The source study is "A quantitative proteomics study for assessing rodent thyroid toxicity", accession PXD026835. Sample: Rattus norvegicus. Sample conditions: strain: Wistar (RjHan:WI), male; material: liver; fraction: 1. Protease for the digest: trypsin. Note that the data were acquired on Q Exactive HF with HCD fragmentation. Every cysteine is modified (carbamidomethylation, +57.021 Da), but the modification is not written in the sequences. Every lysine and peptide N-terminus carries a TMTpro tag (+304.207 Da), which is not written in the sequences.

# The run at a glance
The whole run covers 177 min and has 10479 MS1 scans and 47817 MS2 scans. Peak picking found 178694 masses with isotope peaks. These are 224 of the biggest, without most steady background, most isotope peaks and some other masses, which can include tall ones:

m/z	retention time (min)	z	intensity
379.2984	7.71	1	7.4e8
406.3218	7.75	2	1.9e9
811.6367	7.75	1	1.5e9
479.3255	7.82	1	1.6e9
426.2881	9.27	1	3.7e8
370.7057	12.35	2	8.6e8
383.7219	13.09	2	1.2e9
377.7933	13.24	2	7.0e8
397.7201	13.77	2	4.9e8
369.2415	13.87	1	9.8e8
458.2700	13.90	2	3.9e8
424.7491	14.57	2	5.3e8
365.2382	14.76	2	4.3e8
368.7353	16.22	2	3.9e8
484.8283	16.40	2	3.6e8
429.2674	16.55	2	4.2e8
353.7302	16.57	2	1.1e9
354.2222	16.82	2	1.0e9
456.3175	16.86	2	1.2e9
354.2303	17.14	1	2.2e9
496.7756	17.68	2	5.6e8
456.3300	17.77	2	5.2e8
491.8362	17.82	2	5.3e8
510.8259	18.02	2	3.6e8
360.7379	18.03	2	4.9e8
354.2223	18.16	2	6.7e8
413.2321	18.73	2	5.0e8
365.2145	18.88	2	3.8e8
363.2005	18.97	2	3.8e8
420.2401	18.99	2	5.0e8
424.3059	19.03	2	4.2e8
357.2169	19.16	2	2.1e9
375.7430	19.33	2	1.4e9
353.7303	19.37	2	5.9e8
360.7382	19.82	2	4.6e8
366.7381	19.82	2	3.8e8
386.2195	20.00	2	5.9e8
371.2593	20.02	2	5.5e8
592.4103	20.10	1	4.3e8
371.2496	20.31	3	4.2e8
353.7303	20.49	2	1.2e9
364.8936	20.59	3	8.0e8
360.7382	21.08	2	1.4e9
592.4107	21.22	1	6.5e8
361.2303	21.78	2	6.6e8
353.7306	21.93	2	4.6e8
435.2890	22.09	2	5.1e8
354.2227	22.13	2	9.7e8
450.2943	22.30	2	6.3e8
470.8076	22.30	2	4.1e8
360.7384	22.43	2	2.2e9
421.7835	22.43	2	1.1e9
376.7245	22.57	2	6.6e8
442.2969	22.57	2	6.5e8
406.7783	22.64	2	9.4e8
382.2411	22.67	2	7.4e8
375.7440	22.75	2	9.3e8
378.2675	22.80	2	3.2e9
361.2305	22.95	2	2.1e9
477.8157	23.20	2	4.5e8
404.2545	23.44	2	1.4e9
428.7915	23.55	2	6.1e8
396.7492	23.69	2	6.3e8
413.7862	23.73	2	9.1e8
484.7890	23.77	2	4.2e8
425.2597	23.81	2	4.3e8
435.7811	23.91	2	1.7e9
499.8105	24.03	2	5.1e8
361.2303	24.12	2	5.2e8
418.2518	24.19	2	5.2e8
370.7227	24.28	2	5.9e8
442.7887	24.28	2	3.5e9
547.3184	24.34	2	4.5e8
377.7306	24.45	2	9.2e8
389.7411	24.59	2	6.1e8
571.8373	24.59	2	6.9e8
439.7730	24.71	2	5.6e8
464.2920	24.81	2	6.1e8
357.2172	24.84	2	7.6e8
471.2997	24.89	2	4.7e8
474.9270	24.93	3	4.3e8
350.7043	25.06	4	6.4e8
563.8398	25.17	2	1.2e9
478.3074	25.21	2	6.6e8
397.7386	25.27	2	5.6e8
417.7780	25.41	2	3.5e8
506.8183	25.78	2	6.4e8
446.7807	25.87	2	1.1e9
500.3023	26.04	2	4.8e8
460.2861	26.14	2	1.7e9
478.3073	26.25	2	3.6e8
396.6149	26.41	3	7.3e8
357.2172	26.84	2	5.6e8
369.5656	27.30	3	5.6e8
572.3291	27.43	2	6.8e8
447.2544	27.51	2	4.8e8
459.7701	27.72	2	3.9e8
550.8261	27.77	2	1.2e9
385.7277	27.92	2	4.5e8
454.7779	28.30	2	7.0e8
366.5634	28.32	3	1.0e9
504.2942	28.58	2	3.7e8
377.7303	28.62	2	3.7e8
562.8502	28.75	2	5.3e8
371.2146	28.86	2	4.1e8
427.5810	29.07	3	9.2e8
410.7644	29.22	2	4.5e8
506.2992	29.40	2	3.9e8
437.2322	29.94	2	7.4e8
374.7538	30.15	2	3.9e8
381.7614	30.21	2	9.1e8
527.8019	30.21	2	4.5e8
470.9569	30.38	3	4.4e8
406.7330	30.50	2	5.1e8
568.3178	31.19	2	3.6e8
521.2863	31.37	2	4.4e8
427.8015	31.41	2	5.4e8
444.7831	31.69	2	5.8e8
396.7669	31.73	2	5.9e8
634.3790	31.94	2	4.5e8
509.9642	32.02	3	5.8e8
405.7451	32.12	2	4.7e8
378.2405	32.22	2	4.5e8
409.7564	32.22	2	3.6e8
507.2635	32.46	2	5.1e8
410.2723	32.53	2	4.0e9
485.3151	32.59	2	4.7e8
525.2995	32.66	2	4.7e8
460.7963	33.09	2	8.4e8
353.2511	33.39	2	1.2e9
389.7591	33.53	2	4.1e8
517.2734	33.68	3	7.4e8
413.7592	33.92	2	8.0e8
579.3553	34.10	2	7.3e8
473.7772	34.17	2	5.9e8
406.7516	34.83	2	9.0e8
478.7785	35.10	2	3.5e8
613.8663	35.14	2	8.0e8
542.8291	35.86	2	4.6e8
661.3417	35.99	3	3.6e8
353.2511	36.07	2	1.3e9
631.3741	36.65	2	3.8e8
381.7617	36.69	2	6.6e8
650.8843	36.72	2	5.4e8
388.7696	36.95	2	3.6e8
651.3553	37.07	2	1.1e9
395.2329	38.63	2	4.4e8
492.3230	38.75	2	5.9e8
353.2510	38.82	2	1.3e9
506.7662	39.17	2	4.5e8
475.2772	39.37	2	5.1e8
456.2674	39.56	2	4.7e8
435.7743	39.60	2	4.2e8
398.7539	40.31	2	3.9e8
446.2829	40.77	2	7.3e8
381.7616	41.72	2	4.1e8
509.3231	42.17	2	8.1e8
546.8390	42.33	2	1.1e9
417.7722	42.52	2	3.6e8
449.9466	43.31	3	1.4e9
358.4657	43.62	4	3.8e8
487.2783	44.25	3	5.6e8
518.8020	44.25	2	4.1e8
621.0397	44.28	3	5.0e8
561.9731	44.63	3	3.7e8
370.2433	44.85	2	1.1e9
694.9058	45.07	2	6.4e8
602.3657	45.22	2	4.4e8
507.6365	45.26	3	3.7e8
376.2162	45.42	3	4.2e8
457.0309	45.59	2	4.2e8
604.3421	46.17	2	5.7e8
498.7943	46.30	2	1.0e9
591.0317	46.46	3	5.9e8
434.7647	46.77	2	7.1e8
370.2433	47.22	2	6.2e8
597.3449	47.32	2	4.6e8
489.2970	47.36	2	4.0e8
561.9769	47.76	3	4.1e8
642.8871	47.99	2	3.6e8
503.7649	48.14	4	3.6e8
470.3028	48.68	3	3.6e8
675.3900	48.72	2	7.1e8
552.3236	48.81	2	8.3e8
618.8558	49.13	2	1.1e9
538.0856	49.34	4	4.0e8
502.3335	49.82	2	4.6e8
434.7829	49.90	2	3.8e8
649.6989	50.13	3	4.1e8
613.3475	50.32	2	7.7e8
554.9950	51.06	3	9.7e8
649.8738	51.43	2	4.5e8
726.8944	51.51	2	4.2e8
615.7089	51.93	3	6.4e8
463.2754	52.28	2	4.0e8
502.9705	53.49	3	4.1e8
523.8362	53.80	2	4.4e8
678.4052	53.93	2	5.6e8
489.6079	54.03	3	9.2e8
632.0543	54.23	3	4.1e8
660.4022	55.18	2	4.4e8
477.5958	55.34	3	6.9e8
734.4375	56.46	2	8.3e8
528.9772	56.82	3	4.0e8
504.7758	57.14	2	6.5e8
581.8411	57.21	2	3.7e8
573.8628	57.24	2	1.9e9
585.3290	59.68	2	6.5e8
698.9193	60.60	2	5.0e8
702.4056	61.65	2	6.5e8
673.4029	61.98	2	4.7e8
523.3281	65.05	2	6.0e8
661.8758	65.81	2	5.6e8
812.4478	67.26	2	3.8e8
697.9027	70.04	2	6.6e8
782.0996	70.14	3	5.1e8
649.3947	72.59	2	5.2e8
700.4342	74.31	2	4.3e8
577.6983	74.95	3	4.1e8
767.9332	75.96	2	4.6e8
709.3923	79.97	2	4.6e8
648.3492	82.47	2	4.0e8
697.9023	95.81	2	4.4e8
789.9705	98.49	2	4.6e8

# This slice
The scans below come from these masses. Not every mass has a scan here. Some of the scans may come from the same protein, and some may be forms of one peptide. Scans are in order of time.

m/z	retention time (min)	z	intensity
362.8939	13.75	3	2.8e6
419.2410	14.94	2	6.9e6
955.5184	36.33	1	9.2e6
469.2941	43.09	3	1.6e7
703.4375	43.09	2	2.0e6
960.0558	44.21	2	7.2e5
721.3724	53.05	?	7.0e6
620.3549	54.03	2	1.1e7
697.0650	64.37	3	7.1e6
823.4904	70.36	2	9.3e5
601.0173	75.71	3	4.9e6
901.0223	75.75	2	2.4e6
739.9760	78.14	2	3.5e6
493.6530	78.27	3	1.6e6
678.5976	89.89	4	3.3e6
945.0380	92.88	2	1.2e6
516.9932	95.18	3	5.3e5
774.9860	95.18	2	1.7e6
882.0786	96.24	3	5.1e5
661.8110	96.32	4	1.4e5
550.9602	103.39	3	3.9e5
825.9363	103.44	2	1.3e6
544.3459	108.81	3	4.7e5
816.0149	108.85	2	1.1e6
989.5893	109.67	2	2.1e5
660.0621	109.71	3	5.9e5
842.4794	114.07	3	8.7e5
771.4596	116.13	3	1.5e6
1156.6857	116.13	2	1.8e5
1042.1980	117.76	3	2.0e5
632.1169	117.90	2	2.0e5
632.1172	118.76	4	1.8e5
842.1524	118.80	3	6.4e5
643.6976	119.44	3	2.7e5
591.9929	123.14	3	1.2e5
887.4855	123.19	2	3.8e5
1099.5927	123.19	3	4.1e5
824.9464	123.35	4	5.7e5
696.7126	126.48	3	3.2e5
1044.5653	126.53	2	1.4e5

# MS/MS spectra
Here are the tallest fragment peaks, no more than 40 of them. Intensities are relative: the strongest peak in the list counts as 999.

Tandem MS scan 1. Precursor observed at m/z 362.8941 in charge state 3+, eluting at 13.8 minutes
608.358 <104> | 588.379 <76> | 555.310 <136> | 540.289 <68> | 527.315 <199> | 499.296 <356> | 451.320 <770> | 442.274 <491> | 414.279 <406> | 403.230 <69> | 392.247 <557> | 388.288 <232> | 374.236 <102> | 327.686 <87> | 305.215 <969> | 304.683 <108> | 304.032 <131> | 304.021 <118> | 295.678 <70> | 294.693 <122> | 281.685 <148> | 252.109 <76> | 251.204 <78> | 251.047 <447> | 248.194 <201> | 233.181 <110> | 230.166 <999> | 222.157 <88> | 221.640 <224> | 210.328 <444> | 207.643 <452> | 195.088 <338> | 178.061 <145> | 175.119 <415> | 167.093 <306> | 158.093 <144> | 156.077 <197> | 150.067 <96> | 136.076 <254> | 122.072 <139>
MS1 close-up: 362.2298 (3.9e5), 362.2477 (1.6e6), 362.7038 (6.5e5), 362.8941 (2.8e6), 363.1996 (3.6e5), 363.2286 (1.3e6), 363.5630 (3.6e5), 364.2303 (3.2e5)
Leading candidate: SVPGPAVR
Confidence: 0.80
Interpreted peaks:
158.093  y1-NH3
175.119  y1
221.640  y4++
305.215  cleaved tag
392.247  b1
442.274  y4
499.296  y5
588.379  b3

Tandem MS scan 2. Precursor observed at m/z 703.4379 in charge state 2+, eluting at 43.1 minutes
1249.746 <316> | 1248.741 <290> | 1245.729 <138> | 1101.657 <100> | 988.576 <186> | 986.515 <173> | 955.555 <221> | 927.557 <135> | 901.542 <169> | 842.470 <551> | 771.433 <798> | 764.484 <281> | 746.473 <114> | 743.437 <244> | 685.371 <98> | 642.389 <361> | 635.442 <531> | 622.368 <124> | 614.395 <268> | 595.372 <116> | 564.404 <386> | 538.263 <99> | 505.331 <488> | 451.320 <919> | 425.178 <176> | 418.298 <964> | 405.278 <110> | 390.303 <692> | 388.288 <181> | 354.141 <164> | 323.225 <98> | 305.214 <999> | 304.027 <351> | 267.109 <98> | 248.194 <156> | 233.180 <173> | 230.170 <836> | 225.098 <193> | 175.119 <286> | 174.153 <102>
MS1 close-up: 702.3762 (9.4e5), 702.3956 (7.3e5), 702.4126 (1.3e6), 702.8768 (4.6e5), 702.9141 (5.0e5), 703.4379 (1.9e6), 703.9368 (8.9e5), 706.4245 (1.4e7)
Leading candidate: LSHEALK
Confidence: 0.99
Interpreted peaks:
225.098  internal SH
267.109  internal HE
305.214  cleaved tag
354.141  internal SHE
390.303  a1
418.298  b1
425.178  internal SHEA
451.320  y1
505.331  b2
564.404  y2
614.395  a3
635.442  y3
642.389  b3
743.437  a4
746.473  y4-H2O
764.484  y4
771.433  b4
842.470  b5
901.542  y5
927.557  a6
955.555  b6
988.576  y6

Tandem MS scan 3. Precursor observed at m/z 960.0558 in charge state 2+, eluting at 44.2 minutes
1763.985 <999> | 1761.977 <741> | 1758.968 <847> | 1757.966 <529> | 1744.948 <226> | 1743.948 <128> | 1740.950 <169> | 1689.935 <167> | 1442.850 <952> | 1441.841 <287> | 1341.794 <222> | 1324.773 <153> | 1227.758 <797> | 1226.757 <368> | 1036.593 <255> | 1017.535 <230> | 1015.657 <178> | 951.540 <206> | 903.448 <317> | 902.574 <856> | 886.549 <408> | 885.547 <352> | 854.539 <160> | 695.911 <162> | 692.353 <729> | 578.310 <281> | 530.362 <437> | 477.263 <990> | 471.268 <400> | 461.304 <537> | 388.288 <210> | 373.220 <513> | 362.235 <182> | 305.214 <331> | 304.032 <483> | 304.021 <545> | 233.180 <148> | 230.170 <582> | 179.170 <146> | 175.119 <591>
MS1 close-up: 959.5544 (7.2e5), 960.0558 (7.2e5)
Leading candidate: GDTNPNIPKPTR selected as M+1
Confidence: 0.99
Interpreted peaks:
175.119  y1
305.214  cleaved tag
362.235  b1
373.220  y3
477.263  b2
578.310  b3
692.353  b4
854.539  internal PNIPK
885.547  y5-NH3
886.549  y5-NH3 13C
902.574  y5
903.448  b6
1015.657  y6
1226.757  y8
1227.758  y8 13C
1441.841  y10
1442.850  y10 13C

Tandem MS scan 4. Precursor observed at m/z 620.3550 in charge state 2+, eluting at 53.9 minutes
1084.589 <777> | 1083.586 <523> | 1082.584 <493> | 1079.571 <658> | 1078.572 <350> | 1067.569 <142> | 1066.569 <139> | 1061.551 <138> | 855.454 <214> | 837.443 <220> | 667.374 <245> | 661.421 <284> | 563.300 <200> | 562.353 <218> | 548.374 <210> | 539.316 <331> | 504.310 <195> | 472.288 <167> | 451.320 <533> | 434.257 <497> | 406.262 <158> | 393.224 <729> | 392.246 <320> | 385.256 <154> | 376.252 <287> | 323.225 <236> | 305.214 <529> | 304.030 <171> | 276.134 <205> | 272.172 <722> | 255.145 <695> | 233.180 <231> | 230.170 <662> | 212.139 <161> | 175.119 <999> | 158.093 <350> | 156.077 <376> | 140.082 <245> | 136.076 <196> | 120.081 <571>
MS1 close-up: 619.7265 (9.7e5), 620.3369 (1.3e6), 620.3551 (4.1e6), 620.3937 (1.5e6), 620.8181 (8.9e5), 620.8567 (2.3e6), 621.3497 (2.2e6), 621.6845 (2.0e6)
Leading candidate: SFQTSLPR
Confidence: 0.99
Interpreted peaks:
120.081  Imm-F
158.093  y1-NH3
175.119  y1
255.145  y2-NH3
272.172  y2
305.214  cleaved tag
385.256  y3
392.246  b1
472.288  y4
539.316  b2
667.374  b3
837.443  b5-H2O
855.454  b5

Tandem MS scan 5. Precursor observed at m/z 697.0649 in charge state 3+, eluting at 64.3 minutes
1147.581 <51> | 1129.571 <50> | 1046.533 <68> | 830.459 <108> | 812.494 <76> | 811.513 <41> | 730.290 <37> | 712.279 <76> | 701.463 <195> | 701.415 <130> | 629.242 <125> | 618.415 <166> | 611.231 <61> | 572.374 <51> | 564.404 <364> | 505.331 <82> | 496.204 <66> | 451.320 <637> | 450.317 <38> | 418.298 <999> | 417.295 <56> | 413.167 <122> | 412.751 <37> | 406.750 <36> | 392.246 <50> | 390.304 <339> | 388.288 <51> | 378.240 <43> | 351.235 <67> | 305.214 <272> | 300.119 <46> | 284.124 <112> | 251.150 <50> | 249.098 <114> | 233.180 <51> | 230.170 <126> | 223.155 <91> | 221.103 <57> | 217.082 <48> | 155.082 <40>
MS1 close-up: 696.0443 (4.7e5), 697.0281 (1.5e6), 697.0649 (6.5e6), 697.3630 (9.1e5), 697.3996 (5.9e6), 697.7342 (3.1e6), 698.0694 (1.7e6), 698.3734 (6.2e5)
Leading candidate: IPGEETDTIQHIK
Confidence: 0.99
Interpreted peaks:
155.082  internal PG
217.082  internal TD
223.155  internal HI-CO
251.150  internal HI
284.124  internal PGE
305.214  cleaved tag
351.235  y3++
390.304  a1
406.750  y4-NH3++
413.167  internal PGEE
418.298  b1
451.320  y1
564.404  y2
572.374  b3
629.242  internal PGEETD
701.415  b4
701.463  y3
811.513  y4-H2O
812.494  y4-NH3
830.459  b5
1046.533  b7
1129.571  b8-H2O
1147.581  b8

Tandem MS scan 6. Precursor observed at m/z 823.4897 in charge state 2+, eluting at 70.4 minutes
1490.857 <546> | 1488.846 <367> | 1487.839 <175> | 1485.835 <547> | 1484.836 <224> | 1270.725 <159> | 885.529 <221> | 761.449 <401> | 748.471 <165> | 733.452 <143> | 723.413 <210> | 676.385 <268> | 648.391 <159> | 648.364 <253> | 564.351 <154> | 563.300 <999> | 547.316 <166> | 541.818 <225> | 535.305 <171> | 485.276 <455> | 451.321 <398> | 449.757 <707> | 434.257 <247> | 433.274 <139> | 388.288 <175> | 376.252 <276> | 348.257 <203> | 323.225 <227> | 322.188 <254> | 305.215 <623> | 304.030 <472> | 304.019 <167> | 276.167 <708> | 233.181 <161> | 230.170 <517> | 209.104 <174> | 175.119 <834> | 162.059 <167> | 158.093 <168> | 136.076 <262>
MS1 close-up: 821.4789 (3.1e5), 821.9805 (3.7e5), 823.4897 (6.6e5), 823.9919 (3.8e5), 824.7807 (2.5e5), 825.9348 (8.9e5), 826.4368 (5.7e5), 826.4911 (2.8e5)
Leading candidate: AGNTIHAILLYR
Confidence: 0.99
Interpreted peaks:
136.076  Imm-Y
158.093  y1-NH3
175.119  y1
305.215  cleaved tag
322.188  internal IHA
348.257  a1
376.252  b1
433.274  b2
449.757  b6++
485.276  b7++
541.818  b8++
547.316  b3
564.351  y4
648.364  b4
733.452  a5
748.471  y6
761.449  b5
885.529  y7
1270.725  y11

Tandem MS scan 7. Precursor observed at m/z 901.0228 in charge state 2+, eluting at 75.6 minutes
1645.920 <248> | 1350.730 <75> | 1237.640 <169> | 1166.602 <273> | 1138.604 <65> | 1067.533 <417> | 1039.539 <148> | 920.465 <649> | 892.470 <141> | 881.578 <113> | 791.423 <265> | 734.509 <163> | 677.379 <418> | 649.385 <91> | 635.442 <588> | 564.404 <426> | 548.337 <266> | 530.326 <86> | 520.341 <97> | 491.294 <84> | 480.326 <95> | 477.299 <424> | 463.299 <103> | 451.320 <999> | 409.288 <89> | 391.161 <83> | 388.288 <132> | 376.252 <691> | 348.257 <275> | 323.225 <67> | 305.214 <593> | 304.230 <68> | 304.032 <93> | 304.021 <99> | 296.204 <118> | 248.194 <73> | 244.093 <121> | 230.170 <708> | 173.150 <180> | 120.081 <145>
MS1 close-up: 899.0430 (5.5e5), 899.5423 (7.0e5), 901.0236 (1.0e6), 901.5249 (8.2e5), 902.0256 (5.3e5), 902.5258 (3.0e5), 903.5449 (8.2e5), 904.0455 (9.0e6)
Leading candidate: ATAENEFVALK
Confidence: 0.99
Interpreted peaks:
120.081  Imm-F
244.093  internal EN
305.214  cleaved tag
348.257  a1
376.252  b1
391.161  internal NEF
451.320  y1
477.299  b2
520.341  a3
530.326  b3-H2O
548.337  b3
564.404  y2
635.442  y3
649.385  a4
677.379  b4
734.509  y4
791.423  b5
881.578  y5
892.470  a6
920.465  b6
1039.539  a7
1067.533  b7
1138.604  a8
1166.602  b8
1237.640  b9
1350.730  b10

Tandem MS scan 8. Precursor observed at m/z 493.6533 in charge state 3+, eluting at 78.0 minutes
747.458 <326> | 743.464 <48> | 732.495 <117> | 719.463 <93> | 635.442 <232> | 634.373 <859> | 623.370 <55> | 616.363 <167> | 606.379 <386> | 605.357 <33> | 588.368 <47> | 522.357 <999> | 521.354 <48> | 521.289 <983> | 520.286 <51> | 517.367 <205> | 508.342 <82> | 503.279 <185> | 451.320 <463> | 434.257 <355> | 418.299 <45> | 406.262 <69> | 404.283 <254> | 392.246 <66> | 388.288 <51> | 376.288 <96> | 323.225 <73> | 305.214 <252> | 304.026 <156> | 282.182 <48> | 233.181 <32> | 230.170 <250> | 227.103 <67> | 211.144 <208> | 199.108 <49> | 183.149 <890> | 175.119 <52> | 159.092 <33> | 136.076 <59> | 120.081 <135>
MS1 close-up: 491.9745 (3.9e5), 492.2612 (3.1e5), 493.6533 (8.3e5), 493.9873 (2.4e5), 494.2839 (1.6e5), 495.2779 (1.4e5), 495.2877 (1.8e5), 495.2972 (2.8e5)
Leading candidate: ESLLPIAK
Confidence: 0.99
Interpreted peaks:
183.149  internal LP-CO
211.144  internal LP
282.182  internal PIA
305.214  cleaved tag
406.262  a1
434.257  b1
451.320  y1
503.279  b2-H2O
521.289  b2
522.357  y2
606.379  a3
616.363  b3-H2O
634.373  b3
635.442  y3
719.463  a4
732.495  y4
747.458  b4

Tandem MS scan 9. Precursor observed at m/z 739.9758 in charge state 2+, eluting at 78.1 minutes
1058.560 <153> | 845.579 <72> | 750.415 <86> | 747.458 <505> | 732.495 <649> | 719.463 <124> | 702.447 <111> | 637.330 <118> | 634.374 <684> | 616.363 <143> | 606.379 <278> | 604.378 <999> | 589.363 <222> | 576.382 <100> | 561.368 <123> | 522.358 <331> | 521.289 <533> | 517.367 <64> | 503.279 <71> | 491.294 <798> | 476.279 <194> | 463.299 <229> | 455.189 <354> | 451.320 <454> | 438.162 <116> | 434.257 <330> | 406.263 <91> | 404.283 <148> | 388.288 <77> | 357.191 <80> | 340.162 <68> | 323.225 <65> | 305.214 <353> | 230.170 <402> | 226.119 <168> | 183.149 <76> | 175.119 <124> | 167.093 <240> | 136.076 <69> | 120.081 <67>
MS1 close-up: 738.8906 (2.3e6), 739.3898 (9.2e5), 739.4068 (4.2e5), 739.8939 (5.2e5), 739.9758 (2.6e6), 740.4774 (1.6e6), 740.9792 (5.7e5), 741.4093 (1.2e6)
The same neutral mass as scan 8, at another charge and at about the same time. Shared peaks include that scan's b1, b2, b3, b4, y1, y2 and y4.
Leading candidate: ESLLPIAK
Confidence: 0.99
Interpreted peaks:
305.214  cleaved tag
406.263  a1
434.257  b1
451.320  y1
503.279  b2-H2O
521.289  b2
522.358  y2
606.379  a3
616.363  b3-H2O
634.374  b3
719.463  a4
732.495  y4
747.458  b4
845.579  y5

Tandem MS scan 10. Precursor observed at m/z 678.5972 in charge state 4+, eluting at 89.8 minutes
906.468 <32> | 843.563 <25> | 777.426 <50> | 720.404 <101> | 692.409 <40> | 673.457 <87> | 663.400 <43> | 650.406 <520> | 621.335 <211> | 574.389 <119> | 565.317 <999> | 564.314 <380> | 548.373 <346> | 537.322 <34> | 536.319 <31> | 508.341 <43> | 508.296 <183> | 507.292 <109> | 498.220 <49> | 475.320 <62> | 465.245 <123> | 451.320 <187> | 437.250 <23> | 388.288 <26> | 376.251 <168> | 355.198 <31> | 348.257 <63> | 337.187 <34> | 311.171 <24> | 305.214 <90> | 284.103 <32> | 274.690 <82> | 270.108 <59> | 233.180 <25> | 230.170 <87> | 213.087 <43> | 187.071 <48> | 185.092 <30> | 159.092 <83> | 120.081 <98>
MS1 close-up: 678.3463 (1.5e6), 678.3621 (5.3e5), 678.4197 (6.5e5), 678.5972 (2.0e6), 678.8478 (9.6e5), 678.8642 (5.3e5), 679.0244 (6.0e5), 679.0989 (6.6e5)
Leading candidate: unknown

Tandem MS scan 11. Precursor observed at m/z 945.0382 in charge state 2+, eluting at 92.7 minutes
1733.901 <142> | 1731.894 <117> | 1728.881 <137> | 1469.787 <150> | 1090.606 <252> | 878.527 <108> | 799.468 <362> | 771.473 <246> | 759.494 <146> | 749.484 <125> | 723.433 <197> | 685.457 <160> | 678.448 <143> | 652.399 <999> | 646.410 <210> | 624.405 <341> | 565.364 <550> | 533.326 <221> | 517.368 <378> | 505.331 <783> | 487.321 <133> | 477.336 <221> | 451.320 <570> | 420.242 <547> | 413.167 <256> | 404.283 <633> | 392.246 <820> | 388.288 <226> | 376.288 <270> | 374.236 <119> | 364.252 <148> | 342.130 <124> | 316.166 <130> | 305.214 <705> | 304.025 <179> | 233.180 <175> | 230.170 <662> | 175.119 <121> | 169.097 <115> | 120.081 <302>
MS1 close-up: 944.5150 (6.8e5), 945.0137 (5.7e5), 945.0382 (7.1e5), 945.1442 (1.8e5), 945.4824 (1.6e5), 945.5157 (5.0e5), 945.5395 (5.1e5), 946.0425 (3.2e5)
Leading candidate: SLFFPDEAINK
Confidence: 0.99
Interpreted peaks:
120.081  Imm-F
305.214  cleaved tag
342.130  internal PDE
364.252  a1
392.246  b1
413.167  internal PDEA
451.320  y1
477.336  a2
487.321  b2-H2O
505.331  b2
565.364  y2
624.405  a3
652.399  b3
678.448  y3
749.484  y4
771.473  a4
799.468  b4
878.527  y5
1090.606  y7

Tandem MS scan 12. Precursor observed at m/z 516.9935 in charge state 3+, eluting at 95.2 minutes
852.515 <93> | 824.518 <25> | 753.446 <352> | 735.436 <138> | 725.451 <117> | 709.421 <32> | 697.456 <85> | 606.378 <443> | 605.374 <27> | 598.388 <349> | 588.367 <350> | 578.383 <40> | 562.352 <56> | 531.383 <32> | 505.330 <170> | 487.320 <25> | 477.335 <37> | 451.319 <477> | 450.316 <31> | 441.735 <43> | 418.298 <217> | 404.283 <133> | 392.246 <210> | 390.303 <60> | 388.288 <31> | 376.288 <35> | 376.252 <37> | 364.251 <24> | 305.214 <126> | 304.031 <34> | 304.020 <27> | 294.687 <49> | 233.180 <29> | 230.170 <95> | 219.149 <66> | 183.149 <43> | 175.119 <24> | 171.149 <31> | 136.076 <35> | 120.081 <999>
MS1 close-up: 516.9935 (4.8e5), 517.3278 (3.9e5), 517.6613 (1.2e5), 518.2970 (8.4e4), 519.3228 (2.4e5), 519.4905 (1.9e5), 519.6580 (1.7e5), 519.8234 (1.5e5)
Leading candidate: SITFVVFK
Confidence: 0.99
Interpreted peaks:
120.081  Imm-F
305.214  cleaved tag
364.251  a1
392.246  b1
451.319  y1
477.335  a2
487.320  b2-H2O
505.330  b2
578.383  a3
588.367  b3-H2O
598.388  y2
606.378  b3
697.456  y3
725.451  a4
735.436  b4-H2O
753.446  b4
824.518  a5
852.515  b5

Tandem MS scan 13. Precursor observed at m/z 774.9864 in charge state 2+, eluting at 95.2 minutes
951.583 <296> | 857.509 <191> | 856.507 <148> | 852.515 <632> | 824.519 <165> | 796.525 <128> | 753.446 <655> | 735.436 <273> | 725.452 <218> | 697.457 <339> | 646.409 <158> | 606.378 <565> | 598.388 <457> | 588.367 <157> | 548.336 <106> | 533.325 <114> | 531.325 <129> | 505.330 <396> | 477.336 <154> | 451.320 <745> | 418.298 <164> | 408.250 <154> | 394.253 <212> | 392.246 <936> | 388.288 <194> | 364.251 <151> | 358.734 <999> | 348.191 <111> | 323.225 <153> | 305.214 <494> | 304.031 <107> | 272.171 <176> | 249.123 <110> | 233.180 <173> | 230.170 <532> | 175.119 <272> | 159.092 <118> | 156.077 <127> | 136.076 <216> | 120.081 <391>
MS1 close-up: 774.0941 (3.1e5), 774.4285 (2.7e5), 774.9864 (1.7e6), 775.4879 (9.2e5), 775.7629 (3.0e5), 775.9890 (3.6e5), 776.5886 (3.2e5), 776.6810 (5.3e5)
Same neutral mass as scan 12, at another charge and at about the same time. The peaks in common include scan 12's b1, b2, b3, b4, b5, y1, y2 and y3.
Leading candidate: SITFVVFK
Confidence: 0.99
Interpreted peaks:
120.081  Imm-F
249.123  internal TF
305.214  cleaved tag
348.191  internal TFV
364.251  a1
392.246  b1
451.320  y1
477.336  a2
505.330  b2
588.367  b3-H2O
598.388  y2
606.378  b3
697.457  y3
725.452  a4
735.436  b4-H2O
753.446  b4
796.525  y4
824.519  a5
852.515  b5
951.583  b6

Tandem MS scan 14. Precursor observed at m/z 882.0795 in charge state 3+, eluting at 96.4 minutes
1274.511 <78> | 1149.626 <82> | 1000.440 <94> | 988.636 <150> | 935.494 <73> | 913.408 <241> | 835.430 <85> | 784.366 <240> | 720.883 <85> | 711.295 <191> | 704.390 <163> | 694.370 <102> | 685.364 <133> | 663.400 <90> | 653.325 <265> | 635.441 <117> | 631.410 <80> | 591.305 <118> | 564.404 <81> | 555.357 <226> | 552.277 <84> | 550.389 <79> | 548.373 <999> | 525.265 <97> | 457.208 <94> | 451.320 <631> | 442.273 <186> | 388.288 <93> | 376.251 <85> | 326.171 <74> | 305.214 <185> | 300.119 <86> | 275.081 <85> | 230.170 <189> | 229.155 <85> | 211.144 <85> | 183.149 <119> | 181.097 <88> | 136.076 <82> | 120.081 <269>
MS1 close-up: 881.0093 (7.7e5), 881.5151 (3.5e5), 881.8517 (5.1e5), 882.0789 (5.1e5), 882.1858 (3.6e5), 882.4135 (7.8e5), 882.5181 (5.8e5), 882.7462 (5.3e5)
Leading candidate: SCTMESCNFVQAMMDPK
Confidence: 0.99
Interpreted peaks:
120.081  Imm-F
275.081  internal CN
305.214  cleaved tag
451.320  y1
548.373  y2
552.277  b2
653.325  b3
663.400  y3
784.366  b4
913.408  b5
1000.440  b6
1274.511  b8

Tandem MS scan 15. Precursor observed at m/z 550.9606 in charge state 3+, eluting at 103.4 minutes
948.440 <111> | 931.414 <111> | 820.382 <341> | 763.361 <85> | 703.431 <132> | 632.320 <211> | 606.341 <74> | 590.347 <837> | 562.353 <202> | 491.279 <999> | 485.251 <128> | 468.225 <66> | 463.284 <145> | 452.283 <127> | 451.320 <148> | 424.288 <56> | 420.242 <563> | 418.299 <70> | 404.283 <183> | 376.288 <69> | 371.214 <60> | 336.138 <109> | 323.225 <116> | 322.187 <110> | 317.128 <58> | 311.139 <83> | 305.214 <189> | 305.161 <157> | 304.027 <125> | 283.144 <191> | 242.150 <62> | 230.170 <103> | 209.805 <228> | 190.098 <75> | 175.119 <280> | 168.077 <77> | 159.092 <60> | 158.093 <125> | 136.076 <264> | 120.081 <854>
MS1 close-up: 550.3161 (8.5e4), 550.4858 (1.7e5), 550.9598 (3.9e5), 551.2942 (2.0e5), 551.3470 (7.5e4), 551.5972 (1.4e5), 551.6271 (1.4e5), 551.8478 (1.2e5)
Leading candidate: DAVLQGMFYFR
Confidence: 0.99
Interpreted peaks:
120.081  Imm-F
136.076  Imm-Y
158.093  y1-NH3
175.119  y1
242.150  internal LQ
283.144  internal FY-CO
305.161  y2-NH3
305.214  cleaved tag
311.139  internal FY
317.128  internal QGM
322.187  y2
336.138  internal GMF
420.242  b1
463.284  a2
468.225  y3-NH3
485.251  y3
491.279  b2
562.353  a3
590.347  b3
632.320  y4
703.431  b4
763.361  y5
820.382  y6
931.414  y7-NH3
948.440  y7

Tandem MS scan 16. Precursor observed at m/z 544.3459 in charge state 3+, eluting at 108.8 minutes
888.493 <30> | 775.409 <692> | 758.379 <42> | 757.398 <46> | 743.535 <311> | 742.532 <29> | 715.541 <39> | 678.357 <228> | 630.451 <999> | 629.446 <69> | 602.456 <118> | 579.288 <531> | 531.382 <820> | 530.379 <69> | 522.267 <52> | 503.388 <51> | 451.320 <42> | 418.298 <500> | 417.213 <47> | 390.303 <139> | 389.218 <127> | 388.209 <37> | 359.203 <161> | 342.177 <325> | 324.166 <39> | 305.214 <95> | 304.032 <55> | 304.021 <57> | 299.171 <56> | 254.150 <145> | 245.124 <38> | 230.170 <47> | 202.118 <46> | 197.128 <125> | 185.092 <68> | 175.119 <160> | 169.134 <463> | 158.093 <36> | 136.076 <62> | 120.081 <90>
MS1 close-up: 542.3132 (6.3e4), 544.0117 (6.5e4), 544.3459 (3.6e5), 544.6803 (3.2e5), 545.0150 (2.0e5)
Leading candidate: LLVLLPVGYPSR
Confidence: 0.99
Interpreted peaks:
136.076  Imm-Y
158.093  y1-NH3
169.134  internal PV-CO
175.119  y1
185.092  internal PS
197.128  internal PV
245.124  y2-NH3
254.150  internal PVG
305.214  cleaved tag
342.177  y3-NH3
359.203  y3
388.209  y7++
390.303  a1
417.213  internal PVGY
418.298  b1
503.388  a2
522.267  y4
531.382  b2
579.288  y5
602.456  a3
630.451  b3
678.357  y6
715.541  a4
743.535  b4
757.398  y7-H2O
758.379  y7-NH3
775.409  y7
888.493  y8

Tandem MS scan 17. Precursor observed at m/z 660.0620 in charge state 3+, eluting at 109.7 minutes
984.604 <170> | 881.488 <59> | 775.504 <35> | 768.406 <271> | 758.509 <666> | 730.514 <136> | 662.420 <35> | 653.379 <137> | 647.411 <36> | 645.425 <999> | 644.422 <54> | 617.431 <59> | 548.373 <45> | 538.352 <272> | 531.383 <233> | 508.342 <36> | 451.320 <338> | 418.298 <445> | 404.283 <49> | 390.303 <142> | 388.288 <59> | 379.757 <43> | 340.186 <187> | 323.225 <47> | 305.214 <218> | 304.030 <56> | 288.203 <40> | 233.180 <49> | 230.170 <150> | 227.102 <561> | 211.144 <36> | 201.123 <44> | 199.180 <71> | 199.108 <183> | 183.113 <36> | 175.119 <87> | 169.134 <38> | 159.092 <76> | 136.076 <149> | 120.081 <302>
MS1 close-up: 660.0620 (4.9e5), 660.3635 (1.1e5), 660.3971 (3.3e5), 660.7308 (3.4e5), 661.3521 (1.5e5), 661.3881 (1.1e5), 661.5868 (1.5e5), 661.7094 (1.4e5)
Leading candidate: ILNLPELIDDSK
Confidence: 0.99
Interpreted peaks:
199.108  internal PE-CO
211.144  internal LP
227.102  internal PE
305.214  cleaved tag
340.186  internal LPE
390.303  a1
418.298  b1
451.320  y1
531.383  b2
538.352  y2
617.431  a3
645.425  b3
653.379  y3
730.514  a4
758.509  b4
768.406  y4
881.488  y5
984.604  b6

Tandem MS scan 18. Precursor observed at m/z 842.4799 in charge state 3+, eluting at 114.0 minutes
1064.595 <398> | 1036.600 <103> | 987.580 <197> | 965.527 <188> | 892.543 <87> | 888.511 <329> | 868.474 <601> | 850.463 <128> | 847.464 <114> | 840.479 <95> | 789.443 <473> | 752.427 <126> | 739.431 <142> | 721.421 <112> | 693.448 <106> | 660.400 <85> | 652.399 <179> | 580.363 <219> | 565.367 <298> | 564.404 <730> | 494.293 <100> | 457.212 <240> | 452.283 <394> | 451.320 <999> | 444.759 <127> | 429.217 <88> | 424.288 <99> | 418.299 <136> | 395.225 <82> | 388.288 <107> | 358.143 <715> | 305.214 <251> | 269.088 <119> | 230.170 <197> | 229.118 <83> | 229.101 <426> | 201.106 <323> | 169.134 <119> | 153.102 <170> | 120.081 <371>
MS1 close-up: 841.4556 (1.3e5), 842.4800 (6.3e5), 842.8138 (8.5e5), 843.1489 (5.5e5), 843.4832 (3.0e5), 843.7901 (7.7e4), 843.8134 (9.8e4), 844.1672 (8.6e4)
Leading candidate: FISSEPVPMEVIDNVIK
Confidence: 0.99
Interpreted peaks:
120.081  Imm-F
201.106  internal PM-CO
229.101  internal PM
229.118  internal EV
305.214  cleaved tag
358.143  internal PME
424.288  a1
451.320  y1
452.283  b1
457.212  internal VPME
564.404  y2
565.367  b2
652.399  b3
721.421  b4-H2O
739.431  b4
840.479  a5
850.463  b5-H2O
868.474  b5
892.543  y5
965.527  b6
1036.600  a7
1064.595  b7

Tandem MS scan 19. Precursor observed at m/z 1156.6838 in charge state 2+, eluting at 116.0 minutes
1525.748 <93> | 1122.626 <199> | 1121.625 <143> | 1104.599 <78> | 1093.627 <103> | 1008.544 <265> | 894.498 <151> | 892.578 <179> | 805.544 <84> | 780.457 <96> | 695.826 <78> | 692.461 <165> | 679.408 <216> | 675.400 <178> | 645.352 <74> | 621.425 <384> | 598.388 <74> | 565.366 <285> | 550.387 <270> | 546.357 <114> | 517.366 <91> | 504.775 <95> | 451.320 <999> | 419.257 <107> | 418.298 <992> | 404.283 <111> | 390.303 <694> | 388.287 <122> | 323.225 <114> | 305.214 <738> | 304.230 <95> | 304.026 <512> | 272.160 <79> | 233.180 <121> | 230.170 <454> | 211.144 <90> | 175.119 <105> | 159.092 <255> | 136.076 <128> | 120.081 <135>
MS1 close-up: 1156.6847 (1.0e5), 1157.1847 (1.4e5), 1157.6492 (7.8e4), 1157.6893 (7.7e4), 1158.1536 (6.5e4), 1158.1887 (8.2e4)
Leading candidate: IFNTNNLWISLAAVK
Confidence: 0.99
Interpreted peaks:
120.081  Imm-F
159.092  Imm-W
272.160  internal SLA
305.214  cleaved tag
390.303  a1
418.298  b1
451.320  y1
550.387  y2
565.366  b2
621.425  y3
679.408  b3
692.461  y4
780.457  b4
805.544  y5
892.578  y6
894.498  b5
1008.544  b6
1093.627  a7
1104.599  b7-NH3
1121.625  b7
1122.626  b7 13C

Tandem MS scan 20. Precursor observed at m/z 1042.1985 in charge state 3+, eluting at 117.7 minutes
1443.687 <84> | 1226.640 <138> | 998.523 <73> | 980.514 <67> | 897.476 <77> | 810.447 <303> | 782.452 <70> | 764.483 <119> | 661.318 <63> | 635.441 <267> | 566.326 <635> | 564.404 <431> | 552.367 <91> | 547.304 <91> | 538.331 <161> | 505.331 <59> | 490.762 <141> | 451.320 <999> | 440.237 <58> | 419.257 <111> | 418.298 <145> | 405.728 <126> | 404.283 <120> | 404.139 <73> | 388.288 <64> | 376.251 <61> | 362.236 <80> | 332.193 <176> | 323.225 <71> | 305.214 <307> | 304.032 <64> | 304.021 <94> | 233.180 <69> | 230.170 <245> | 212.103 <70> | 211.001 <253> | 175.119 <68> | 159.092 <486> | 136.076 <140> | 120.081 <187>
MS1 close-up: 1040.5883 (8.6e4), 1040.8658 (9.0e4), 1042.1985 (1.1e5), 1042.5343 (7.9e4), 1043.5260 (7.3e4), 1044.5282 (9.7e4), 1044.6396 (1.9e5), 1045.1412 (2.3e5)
Leading candidate: GGFPFSTLDCGWIVADCTAEALK selected as M+1
Confidence: 0.99
Interpreted peaks:
120.081  Imm-F
159.092  Imm-W
305.214  cleaved tag
362.236  b1
404.139  internal CGW
419.257  b2
451.320  y1
538.331  a3
564.404  y2
566.326  b3
635.441  y3
661.318  internal PFSTLD
764.483  y4
782.452  a5
810.447  b5
897.476  b6
980.514  b7-H2O
998.523  b7
1226.640  b9
1443.687  b11

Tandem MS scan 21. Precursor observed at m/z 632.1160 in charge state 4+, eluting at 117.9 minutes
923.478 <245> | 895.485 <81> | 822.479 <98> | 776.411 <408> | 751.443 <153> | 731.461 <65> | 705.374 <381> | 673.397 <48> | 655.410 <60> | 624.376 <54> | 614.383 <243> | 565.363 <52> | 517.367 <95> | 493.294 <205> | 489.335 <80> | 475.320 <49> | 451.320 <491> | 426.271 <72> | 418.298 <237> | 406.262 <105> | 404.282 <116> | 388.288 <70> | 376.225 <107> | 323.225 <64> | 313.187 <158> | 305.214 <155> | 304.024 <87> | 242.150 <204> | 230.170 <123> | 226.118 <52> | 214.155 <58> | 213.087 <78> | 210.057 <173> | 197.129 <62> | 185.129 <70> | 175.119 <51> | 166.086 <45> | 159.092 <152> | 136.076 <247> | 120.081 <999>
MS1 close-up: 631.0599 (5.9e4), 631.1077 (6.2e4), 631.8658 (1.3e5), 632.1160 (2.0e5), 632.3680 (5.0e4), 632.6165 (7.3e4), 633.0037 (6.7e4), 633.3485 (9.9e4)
Leading candidate: TSPDAFIQLALQLAHYK selected as M+1
Confidence: 0.98
Interpreted peaks:
120.081  Imm-F
136.076  Imm-Y
185.129  internal LA
213.087  internal PD
214.155  internal IQ-CO
242.150  internal IQ
305.214  cleaved tag
313.187  internal QLA
376.225  y3++
406.262  b1
426.271  internal IQLA
451.320  y1
493.294  b2
614.383  y2
624.376  y8++
705.374  b4
751.443  y3
776.411  b5
822.479  y4
895.485  a6
923.478  b6

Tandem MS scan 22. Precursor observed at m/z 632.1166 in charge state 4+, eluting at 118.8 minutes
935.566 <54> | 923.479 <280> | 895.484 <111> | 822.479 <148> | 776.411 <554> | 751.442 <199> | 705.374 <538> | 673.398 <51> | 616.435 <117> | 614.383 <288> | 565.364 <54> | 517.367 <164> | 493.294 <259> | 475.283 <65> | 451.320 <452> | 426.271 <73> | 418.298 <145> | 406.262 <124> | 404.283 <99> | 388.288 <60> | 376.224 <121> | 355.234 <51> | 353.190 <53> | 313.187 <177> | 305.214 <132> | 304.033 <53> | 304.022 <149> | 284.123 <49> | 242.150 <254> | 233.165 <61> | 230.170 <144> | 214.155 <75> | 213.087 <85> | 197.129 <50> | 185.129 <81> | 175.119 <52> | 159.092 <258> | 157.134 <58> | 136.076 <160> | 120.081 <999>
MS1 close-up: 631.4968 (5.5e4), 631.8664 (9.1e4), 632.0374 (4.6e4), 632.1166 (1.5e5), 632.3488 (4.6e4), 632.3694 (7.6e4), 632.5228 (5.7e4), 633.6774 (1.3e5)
Leading candidate: TSPDAFIQLALQLAHYK selected as M+1
Confidence: 0.99
Interpreted peaks:
120.081  Imm-F
136.076  Imm-Y
157.134  internal LA-CO
185.129  internal LA
213.087  internal PD
214.155  internal IQ-CO
242.150  internal IQ
284.123  internal PDA
305.214  cleaved tag
313.187  internal QLA
355.234  internal IQL
376.224  y3++
406.262  b1
426.271  internal IQLA
451.320  y1
475.283  b2-H2O
493.294  b2
614.383  y2
705.374  b4
751.442  y3
776.411  b5
822.479  y4
895.484  a6
923.479  b6
935.566  y5

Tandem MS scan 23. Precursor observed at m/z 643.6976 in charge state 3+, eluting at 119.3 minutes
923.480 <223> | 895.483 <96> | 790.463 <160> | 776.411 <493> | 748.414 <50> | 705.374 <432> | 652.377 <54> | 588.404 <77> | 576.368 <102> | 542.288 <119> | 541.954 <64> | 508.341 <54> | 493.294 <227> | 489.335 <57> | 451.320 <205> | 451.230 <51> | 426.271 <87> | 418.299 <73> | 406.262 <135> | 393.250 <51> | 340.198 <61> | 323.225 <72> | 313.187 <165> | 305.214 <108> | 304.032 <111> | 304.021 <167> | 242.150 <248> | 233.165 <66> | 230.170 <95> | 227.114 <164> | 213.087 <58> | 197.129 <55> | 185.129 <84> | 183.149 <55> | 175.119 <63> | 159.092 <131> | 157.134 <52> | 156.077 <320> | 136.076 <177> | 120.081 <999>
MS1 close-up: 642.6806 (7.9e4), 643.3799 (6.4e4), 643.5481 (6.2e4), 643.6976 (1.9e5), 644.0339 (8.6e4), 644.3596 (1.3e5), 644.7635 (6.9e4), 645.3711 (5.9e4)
Leading candidate: TSPDAFIQLALQLAH
Confidence: 0.99
Interpreted peaks:
120.081  Imm-F
156.077  y1
157.134  internal LA-CO
185.129  internal LA
213.087  internal PD
227.114  y2
242.150  internal IQ
305.214  cleaved tag
313.187  internal QLA
340.198  y3
406.262  b1
426.271  internal IQLA
451.230  y4-NH3
493.294  b2
652.377  y6
705.374  b4
748.414  a5
776.411  b5
895.483  a6
923.480  b6

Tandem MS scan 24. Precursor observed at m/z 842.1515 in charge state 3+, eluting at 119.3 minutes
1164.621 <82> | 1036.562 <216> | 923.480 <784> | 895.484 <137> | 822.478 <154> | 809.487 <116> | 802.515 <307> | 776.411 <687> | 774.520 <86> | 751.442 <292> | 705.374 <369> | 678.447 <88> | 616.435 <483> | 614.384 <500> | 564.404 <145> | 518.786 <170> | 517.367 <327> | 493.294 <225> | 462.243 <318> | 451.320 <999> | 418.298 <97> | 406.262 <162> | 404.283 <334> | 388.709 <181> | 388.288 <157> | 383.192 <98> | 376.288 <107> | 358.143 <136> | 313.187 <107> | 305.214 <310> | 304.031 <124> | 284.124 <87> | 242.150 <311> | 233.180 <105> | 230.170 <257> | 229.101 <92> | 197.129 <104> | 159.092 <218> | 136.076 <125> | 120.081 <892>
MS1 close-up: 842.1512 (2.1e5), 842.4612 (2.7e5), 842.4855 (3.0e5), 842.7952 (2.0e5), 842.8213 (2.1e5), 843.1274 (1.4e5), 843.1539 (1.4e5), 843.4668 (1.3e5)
Compared with scan 23, the neutral mass is about 595.36 Da heavier. The peaks in common include that scan's b1, b2, b4, b5 and b6. Shifted by that mass: that scan's y1 to 751.442 (y3 here), y2 to 822.478 (y4 here).
Leading candidate: TSPDAFIQLALQLAHYK
Confidence: 0.99
Interpreted peaks:
120.081  Imm-F
136.076  Imm-Y
242.150  internal IQ
284.124  internal PDA
305.214  cleaved tag
313.187  internal QLA
406.262  b1
451.320  y1
493.294  b2
614.384  y2
705.374  b4
751.442  y3
776.411  b5
822.478  y4
895.484  a6
923.480  b6
1036.562  b7
1164.621  b8

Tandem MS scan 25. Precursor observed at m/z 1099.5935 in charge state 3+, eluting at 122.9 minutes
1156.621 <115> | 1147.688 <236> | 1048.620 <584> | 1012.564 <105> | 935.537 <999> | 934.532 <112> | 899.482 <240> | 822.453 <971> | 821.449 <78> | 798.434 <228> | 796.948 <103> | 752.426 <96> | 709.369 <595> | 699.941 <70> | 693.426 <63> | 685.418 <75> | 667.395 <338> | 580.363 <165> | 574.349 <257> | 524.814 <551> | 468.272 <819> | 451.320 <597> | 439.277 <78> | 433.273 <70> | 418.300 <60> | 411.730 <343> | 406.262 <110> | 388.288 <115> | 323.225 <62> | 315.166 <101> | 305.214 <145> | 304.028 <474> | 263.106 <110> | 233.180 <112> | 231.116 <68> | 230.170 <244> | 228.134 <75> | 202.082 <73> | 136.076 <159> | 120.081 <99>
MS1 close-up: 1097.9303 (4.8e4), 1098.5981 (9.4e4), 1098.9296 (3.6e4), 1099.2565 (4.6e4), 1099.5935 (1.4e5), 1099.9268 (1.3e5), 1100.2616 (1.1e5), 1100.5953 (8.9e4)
Leading candidate: TTSDLLLVMSNLYSLNAGSLTMSEK
Confidence: 0.99
Interpreted peaks:
136.076  Imm-Y
202.082  internal SN
228.134  internal NL
231.116  internal VM
305.214  cleaved tag
315.166  internal SNL
406.262  b1
451.320  y1
580.363  y2
667.395  y3
709.369  b4
798.434  y4
822.453  b5
899.482  y5
935.537  b6
1012.564  y6
1048.620  b7
1147.688  b8
1156.621  y8

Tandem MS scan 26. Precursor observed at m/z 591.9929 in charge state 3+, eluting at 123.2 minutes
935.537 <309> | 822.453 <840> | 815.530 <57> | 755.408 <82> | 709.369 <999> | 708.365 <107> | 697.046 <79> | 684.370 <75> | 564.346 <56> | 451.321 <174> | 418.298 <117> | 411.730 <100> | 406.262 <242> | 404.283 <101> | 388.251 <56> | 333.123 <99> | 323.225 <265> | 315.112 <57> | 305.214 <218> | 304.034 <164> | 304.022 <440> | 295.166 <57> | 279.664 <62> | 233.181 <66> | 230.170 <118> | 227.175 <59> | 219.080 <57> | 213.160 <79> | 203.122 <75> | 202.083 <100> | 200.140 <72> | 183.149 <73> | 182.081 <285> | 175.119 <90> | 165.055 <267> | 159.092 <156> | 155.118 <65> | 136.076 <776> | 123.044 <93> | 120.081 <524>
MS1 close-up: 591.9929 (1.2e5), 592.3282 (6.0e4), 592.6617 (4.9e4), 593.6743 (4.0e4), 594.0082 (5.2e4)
Compared with scan 25, the neutral mass is about 1522.80 Da lighter. Shared peaks include that scan's b1, b4, b5 and b6.
Leading candidate: TTSDLLLVMSNLY
Confidence: 0.99
Interpreted peaks:
136.076  Imm-Y
182.081  y1
202.083  internal SN
213.160  internal LV
219.080  internal MS
227.175  internal LL
295.166  y2
305.214  cleaved tag
315.112  internal MSN-H2O
333.123  internal MSN
406.262  b1
709.369  b4
822.453  b5
935.537  b6

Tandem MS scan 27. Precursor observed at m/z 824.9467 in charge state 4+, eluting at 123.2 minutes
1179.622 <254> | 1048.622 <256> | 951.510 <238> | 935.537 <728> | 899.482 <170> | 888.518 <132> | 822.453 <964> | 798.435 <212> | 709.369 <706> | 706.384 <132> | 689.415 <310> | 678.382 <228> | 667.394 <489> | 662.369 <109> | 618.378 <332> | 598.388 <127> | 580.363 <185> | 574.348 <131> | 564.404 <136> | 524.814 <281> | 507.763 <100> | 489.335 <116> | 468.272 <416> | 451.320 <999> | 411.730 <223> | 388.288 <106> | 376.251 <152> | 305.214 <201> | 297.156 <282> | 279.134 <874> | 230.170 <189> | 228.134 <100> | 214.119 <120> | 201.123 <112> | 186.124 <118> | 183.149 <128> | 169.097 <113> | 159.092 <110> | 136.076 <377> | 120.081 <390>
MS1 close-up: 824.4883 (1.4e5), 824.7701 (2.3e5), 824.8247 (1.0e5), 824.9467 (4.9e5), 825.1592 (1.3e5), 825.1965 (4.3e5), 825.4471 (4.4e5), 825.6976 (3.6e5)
Same neutral mass as scan 25, in a different charge state and at about the same time. The peaks in common include that scan's b5, b6, b7, y1, y2, y3, y4 and y5.
Leading candidate: TTSDLLLVMSNLYSLNAGSLTMSEK
Confidence: 0.90
Interpreted peaks:
136.076  Imm-Y
201.123  internal SL
228.134  internal NL
305.214  cleaved tag
451.320  y1
580.363  y2
667.394  y3
709.369  b4
798.435  y4
822.453  b5
899.482  y5
935.537  b6
1048.622  b7

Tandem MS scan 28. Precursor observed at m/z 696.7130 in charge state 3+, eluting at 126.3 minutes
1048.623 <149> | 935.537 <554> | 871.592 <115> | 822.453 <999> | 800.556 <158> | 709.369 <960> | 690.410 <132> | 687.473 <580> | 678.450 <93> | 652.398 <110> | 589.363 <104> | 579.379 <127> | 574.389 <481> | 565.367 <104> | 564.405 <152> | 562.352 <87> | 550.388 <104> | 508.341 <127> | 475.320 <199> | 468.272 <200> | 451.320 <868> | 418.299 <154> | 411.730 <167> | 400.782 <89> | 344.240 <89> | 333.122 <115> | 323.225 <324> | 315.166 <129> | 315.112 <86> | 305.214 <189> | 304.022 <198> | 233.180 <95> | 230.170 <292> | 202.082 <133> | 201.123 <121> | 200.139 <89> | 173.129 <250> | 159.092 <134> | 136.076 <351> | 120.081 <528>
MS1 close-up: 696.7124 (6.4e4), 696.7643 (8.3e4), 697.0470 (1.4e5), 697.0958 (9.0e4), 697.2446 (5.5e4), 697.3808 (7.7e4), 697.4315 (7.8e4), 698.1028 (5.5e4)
Relative to scan 26, this peptide measures about 314.16 Da heavier. Recurring here: that scan's b4, b5 and b6.
Leading candidate: TTSDLLLVMSNLYSLN
Confidence: 0.85
Interpreted peaks:
136.076  Imm-Y
305.214  cleaved tag
315.112  internal MSN-H2O
315.166  y3-H2O
333.122  internal MSN
709.369  b4
822.453  b5
935.537  b6
1048.623  b7

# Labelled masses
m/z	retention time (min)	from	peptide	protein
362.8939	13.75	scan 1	SVPGPAVR (uncertain)	Sugct, if the peptide is right
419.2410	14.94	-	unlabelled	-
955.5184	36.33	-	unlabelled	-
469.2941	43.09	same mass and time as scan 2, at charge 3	LSHEALK	Cpt1a
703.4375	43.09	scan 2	LSHEALK	Cpt1a
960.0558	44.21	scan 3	GDTNPNIPKPTR selected as M+1	Cpt1a
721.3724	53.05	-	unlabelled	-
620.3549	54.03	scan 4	SFQTSLPR	Cpt1a
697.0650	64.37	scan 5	IPGEETDTIQHIK	Cpt1a
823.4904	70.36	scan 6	AGNTIHAILLYR	Cpt1a
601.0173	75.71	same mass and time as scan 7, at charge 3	ATAENEFVALK	-
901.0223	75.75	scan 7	ATAENEFVALK	-
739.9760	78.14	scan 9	ESLLPIAK	Ugp2
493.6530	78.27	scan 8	ESLLPIAK	Ugp2
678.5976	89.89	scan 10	unlabelled	-
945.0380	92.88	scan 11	SLFFPDEAINK	Gclc
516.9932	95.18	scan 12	SITFVVFK	Cpt1a
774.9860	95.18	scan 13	SITFVVFK	Cpt1a
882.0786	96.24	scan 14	SCTMESCNFVQAMMDPK	Cpt1a
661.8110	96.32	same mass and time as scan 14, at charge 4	SCTMESCNFVQAMMDPK	Cpt1a
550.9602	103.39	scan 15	DAVLQGMFYFR	Gclc
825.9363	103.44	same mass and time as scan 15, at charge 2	DAVLQGMFYFR	Gclc
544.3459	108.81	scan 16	LLVLLPVGYPSR	Iyd
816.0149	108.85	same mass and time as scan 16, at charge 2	LLVLLPVGYPSR	Iyd
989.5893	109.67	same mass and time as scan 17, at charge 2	ILNLPELIDDSK	Sugct
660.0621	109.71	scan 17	ILNLPELIDDSK	Sugct
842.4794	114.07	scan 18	FISSEPVPMEVIDNVIK	Iyd
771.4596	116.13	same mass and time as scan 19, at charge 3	IFNTNNLWISLAAVK	Ugp2
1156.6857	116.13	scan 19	IFNTNNLWISLAAVK	Ugp2
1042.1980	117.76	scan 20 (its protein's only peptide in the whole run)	GGFPFSTLDCGWIVADCTAEALK selected as M+1	Lss (rests on one peptide)
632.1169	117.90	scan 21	TSPDAFIQLALQLAHYK selected as M+1	Cpt1a
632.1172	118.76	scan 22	TSPDAFIQLALQLAHYK selected as M+1	Cpt1a
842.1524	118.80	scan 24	TSPDAFIQLALQLAHYK	Cpt1a
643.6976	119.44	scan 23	TSPDAFIQLALQLAH	Cpt1a
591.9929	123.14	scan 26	TTSDLLLVMSNLY	Ugp2
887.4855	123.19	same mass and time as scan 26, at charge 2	TTSDLLLVMSNLY	Ugp2
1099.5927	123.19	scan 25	TTSDLLLVMSNLYSLNAGSLTMSEK	Ugp2
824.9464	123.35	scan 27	TTSDLLLVMSNLYSLNAGSLTMSEK	Ugp2
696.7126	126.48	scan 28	TTSDLLLVMSNLYSLN	Ugp2
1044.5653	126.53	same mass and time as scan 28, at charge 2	TTSDLLLVMSNLYSLN	Ugp2

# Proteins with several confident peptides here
- Scans 2, 3, 4, 5, 6, 12, 13, 14, 21, 22, 23 and 24: 9 peptides of Carnitine O-palmitoyltransferase 1, liver isoform (Cpt1a, P32198). These scans cover residues 23-29, 166-173, 272-283, 317-329, 456-463, 506-517, 564-580 and 607-623 of its 773 residues.
- Scans 8, 9, 19, 25, 26, 27 and 28: 5 peptides of UTP--glucose-1-phosphate uridylyltransferase (Ugp2, A0A9K3Y8H8). These scans cover residues 199-206, 326-340 and 397-421 of its 508 residues.
- Scans 11 and 15: 2 peptides of Glutamate--cysteine ligase catalytic subunit (Gclc, P19468). These scans cover residues 172-182 and 477-487 of its 637 residues.
- Scans 16 and 18: 2 peptides of Iodotyrosine deiodinase 1 (Iyd, Q5BK17). These scans cover residues 101-117 and 255-266 of its 285 residues.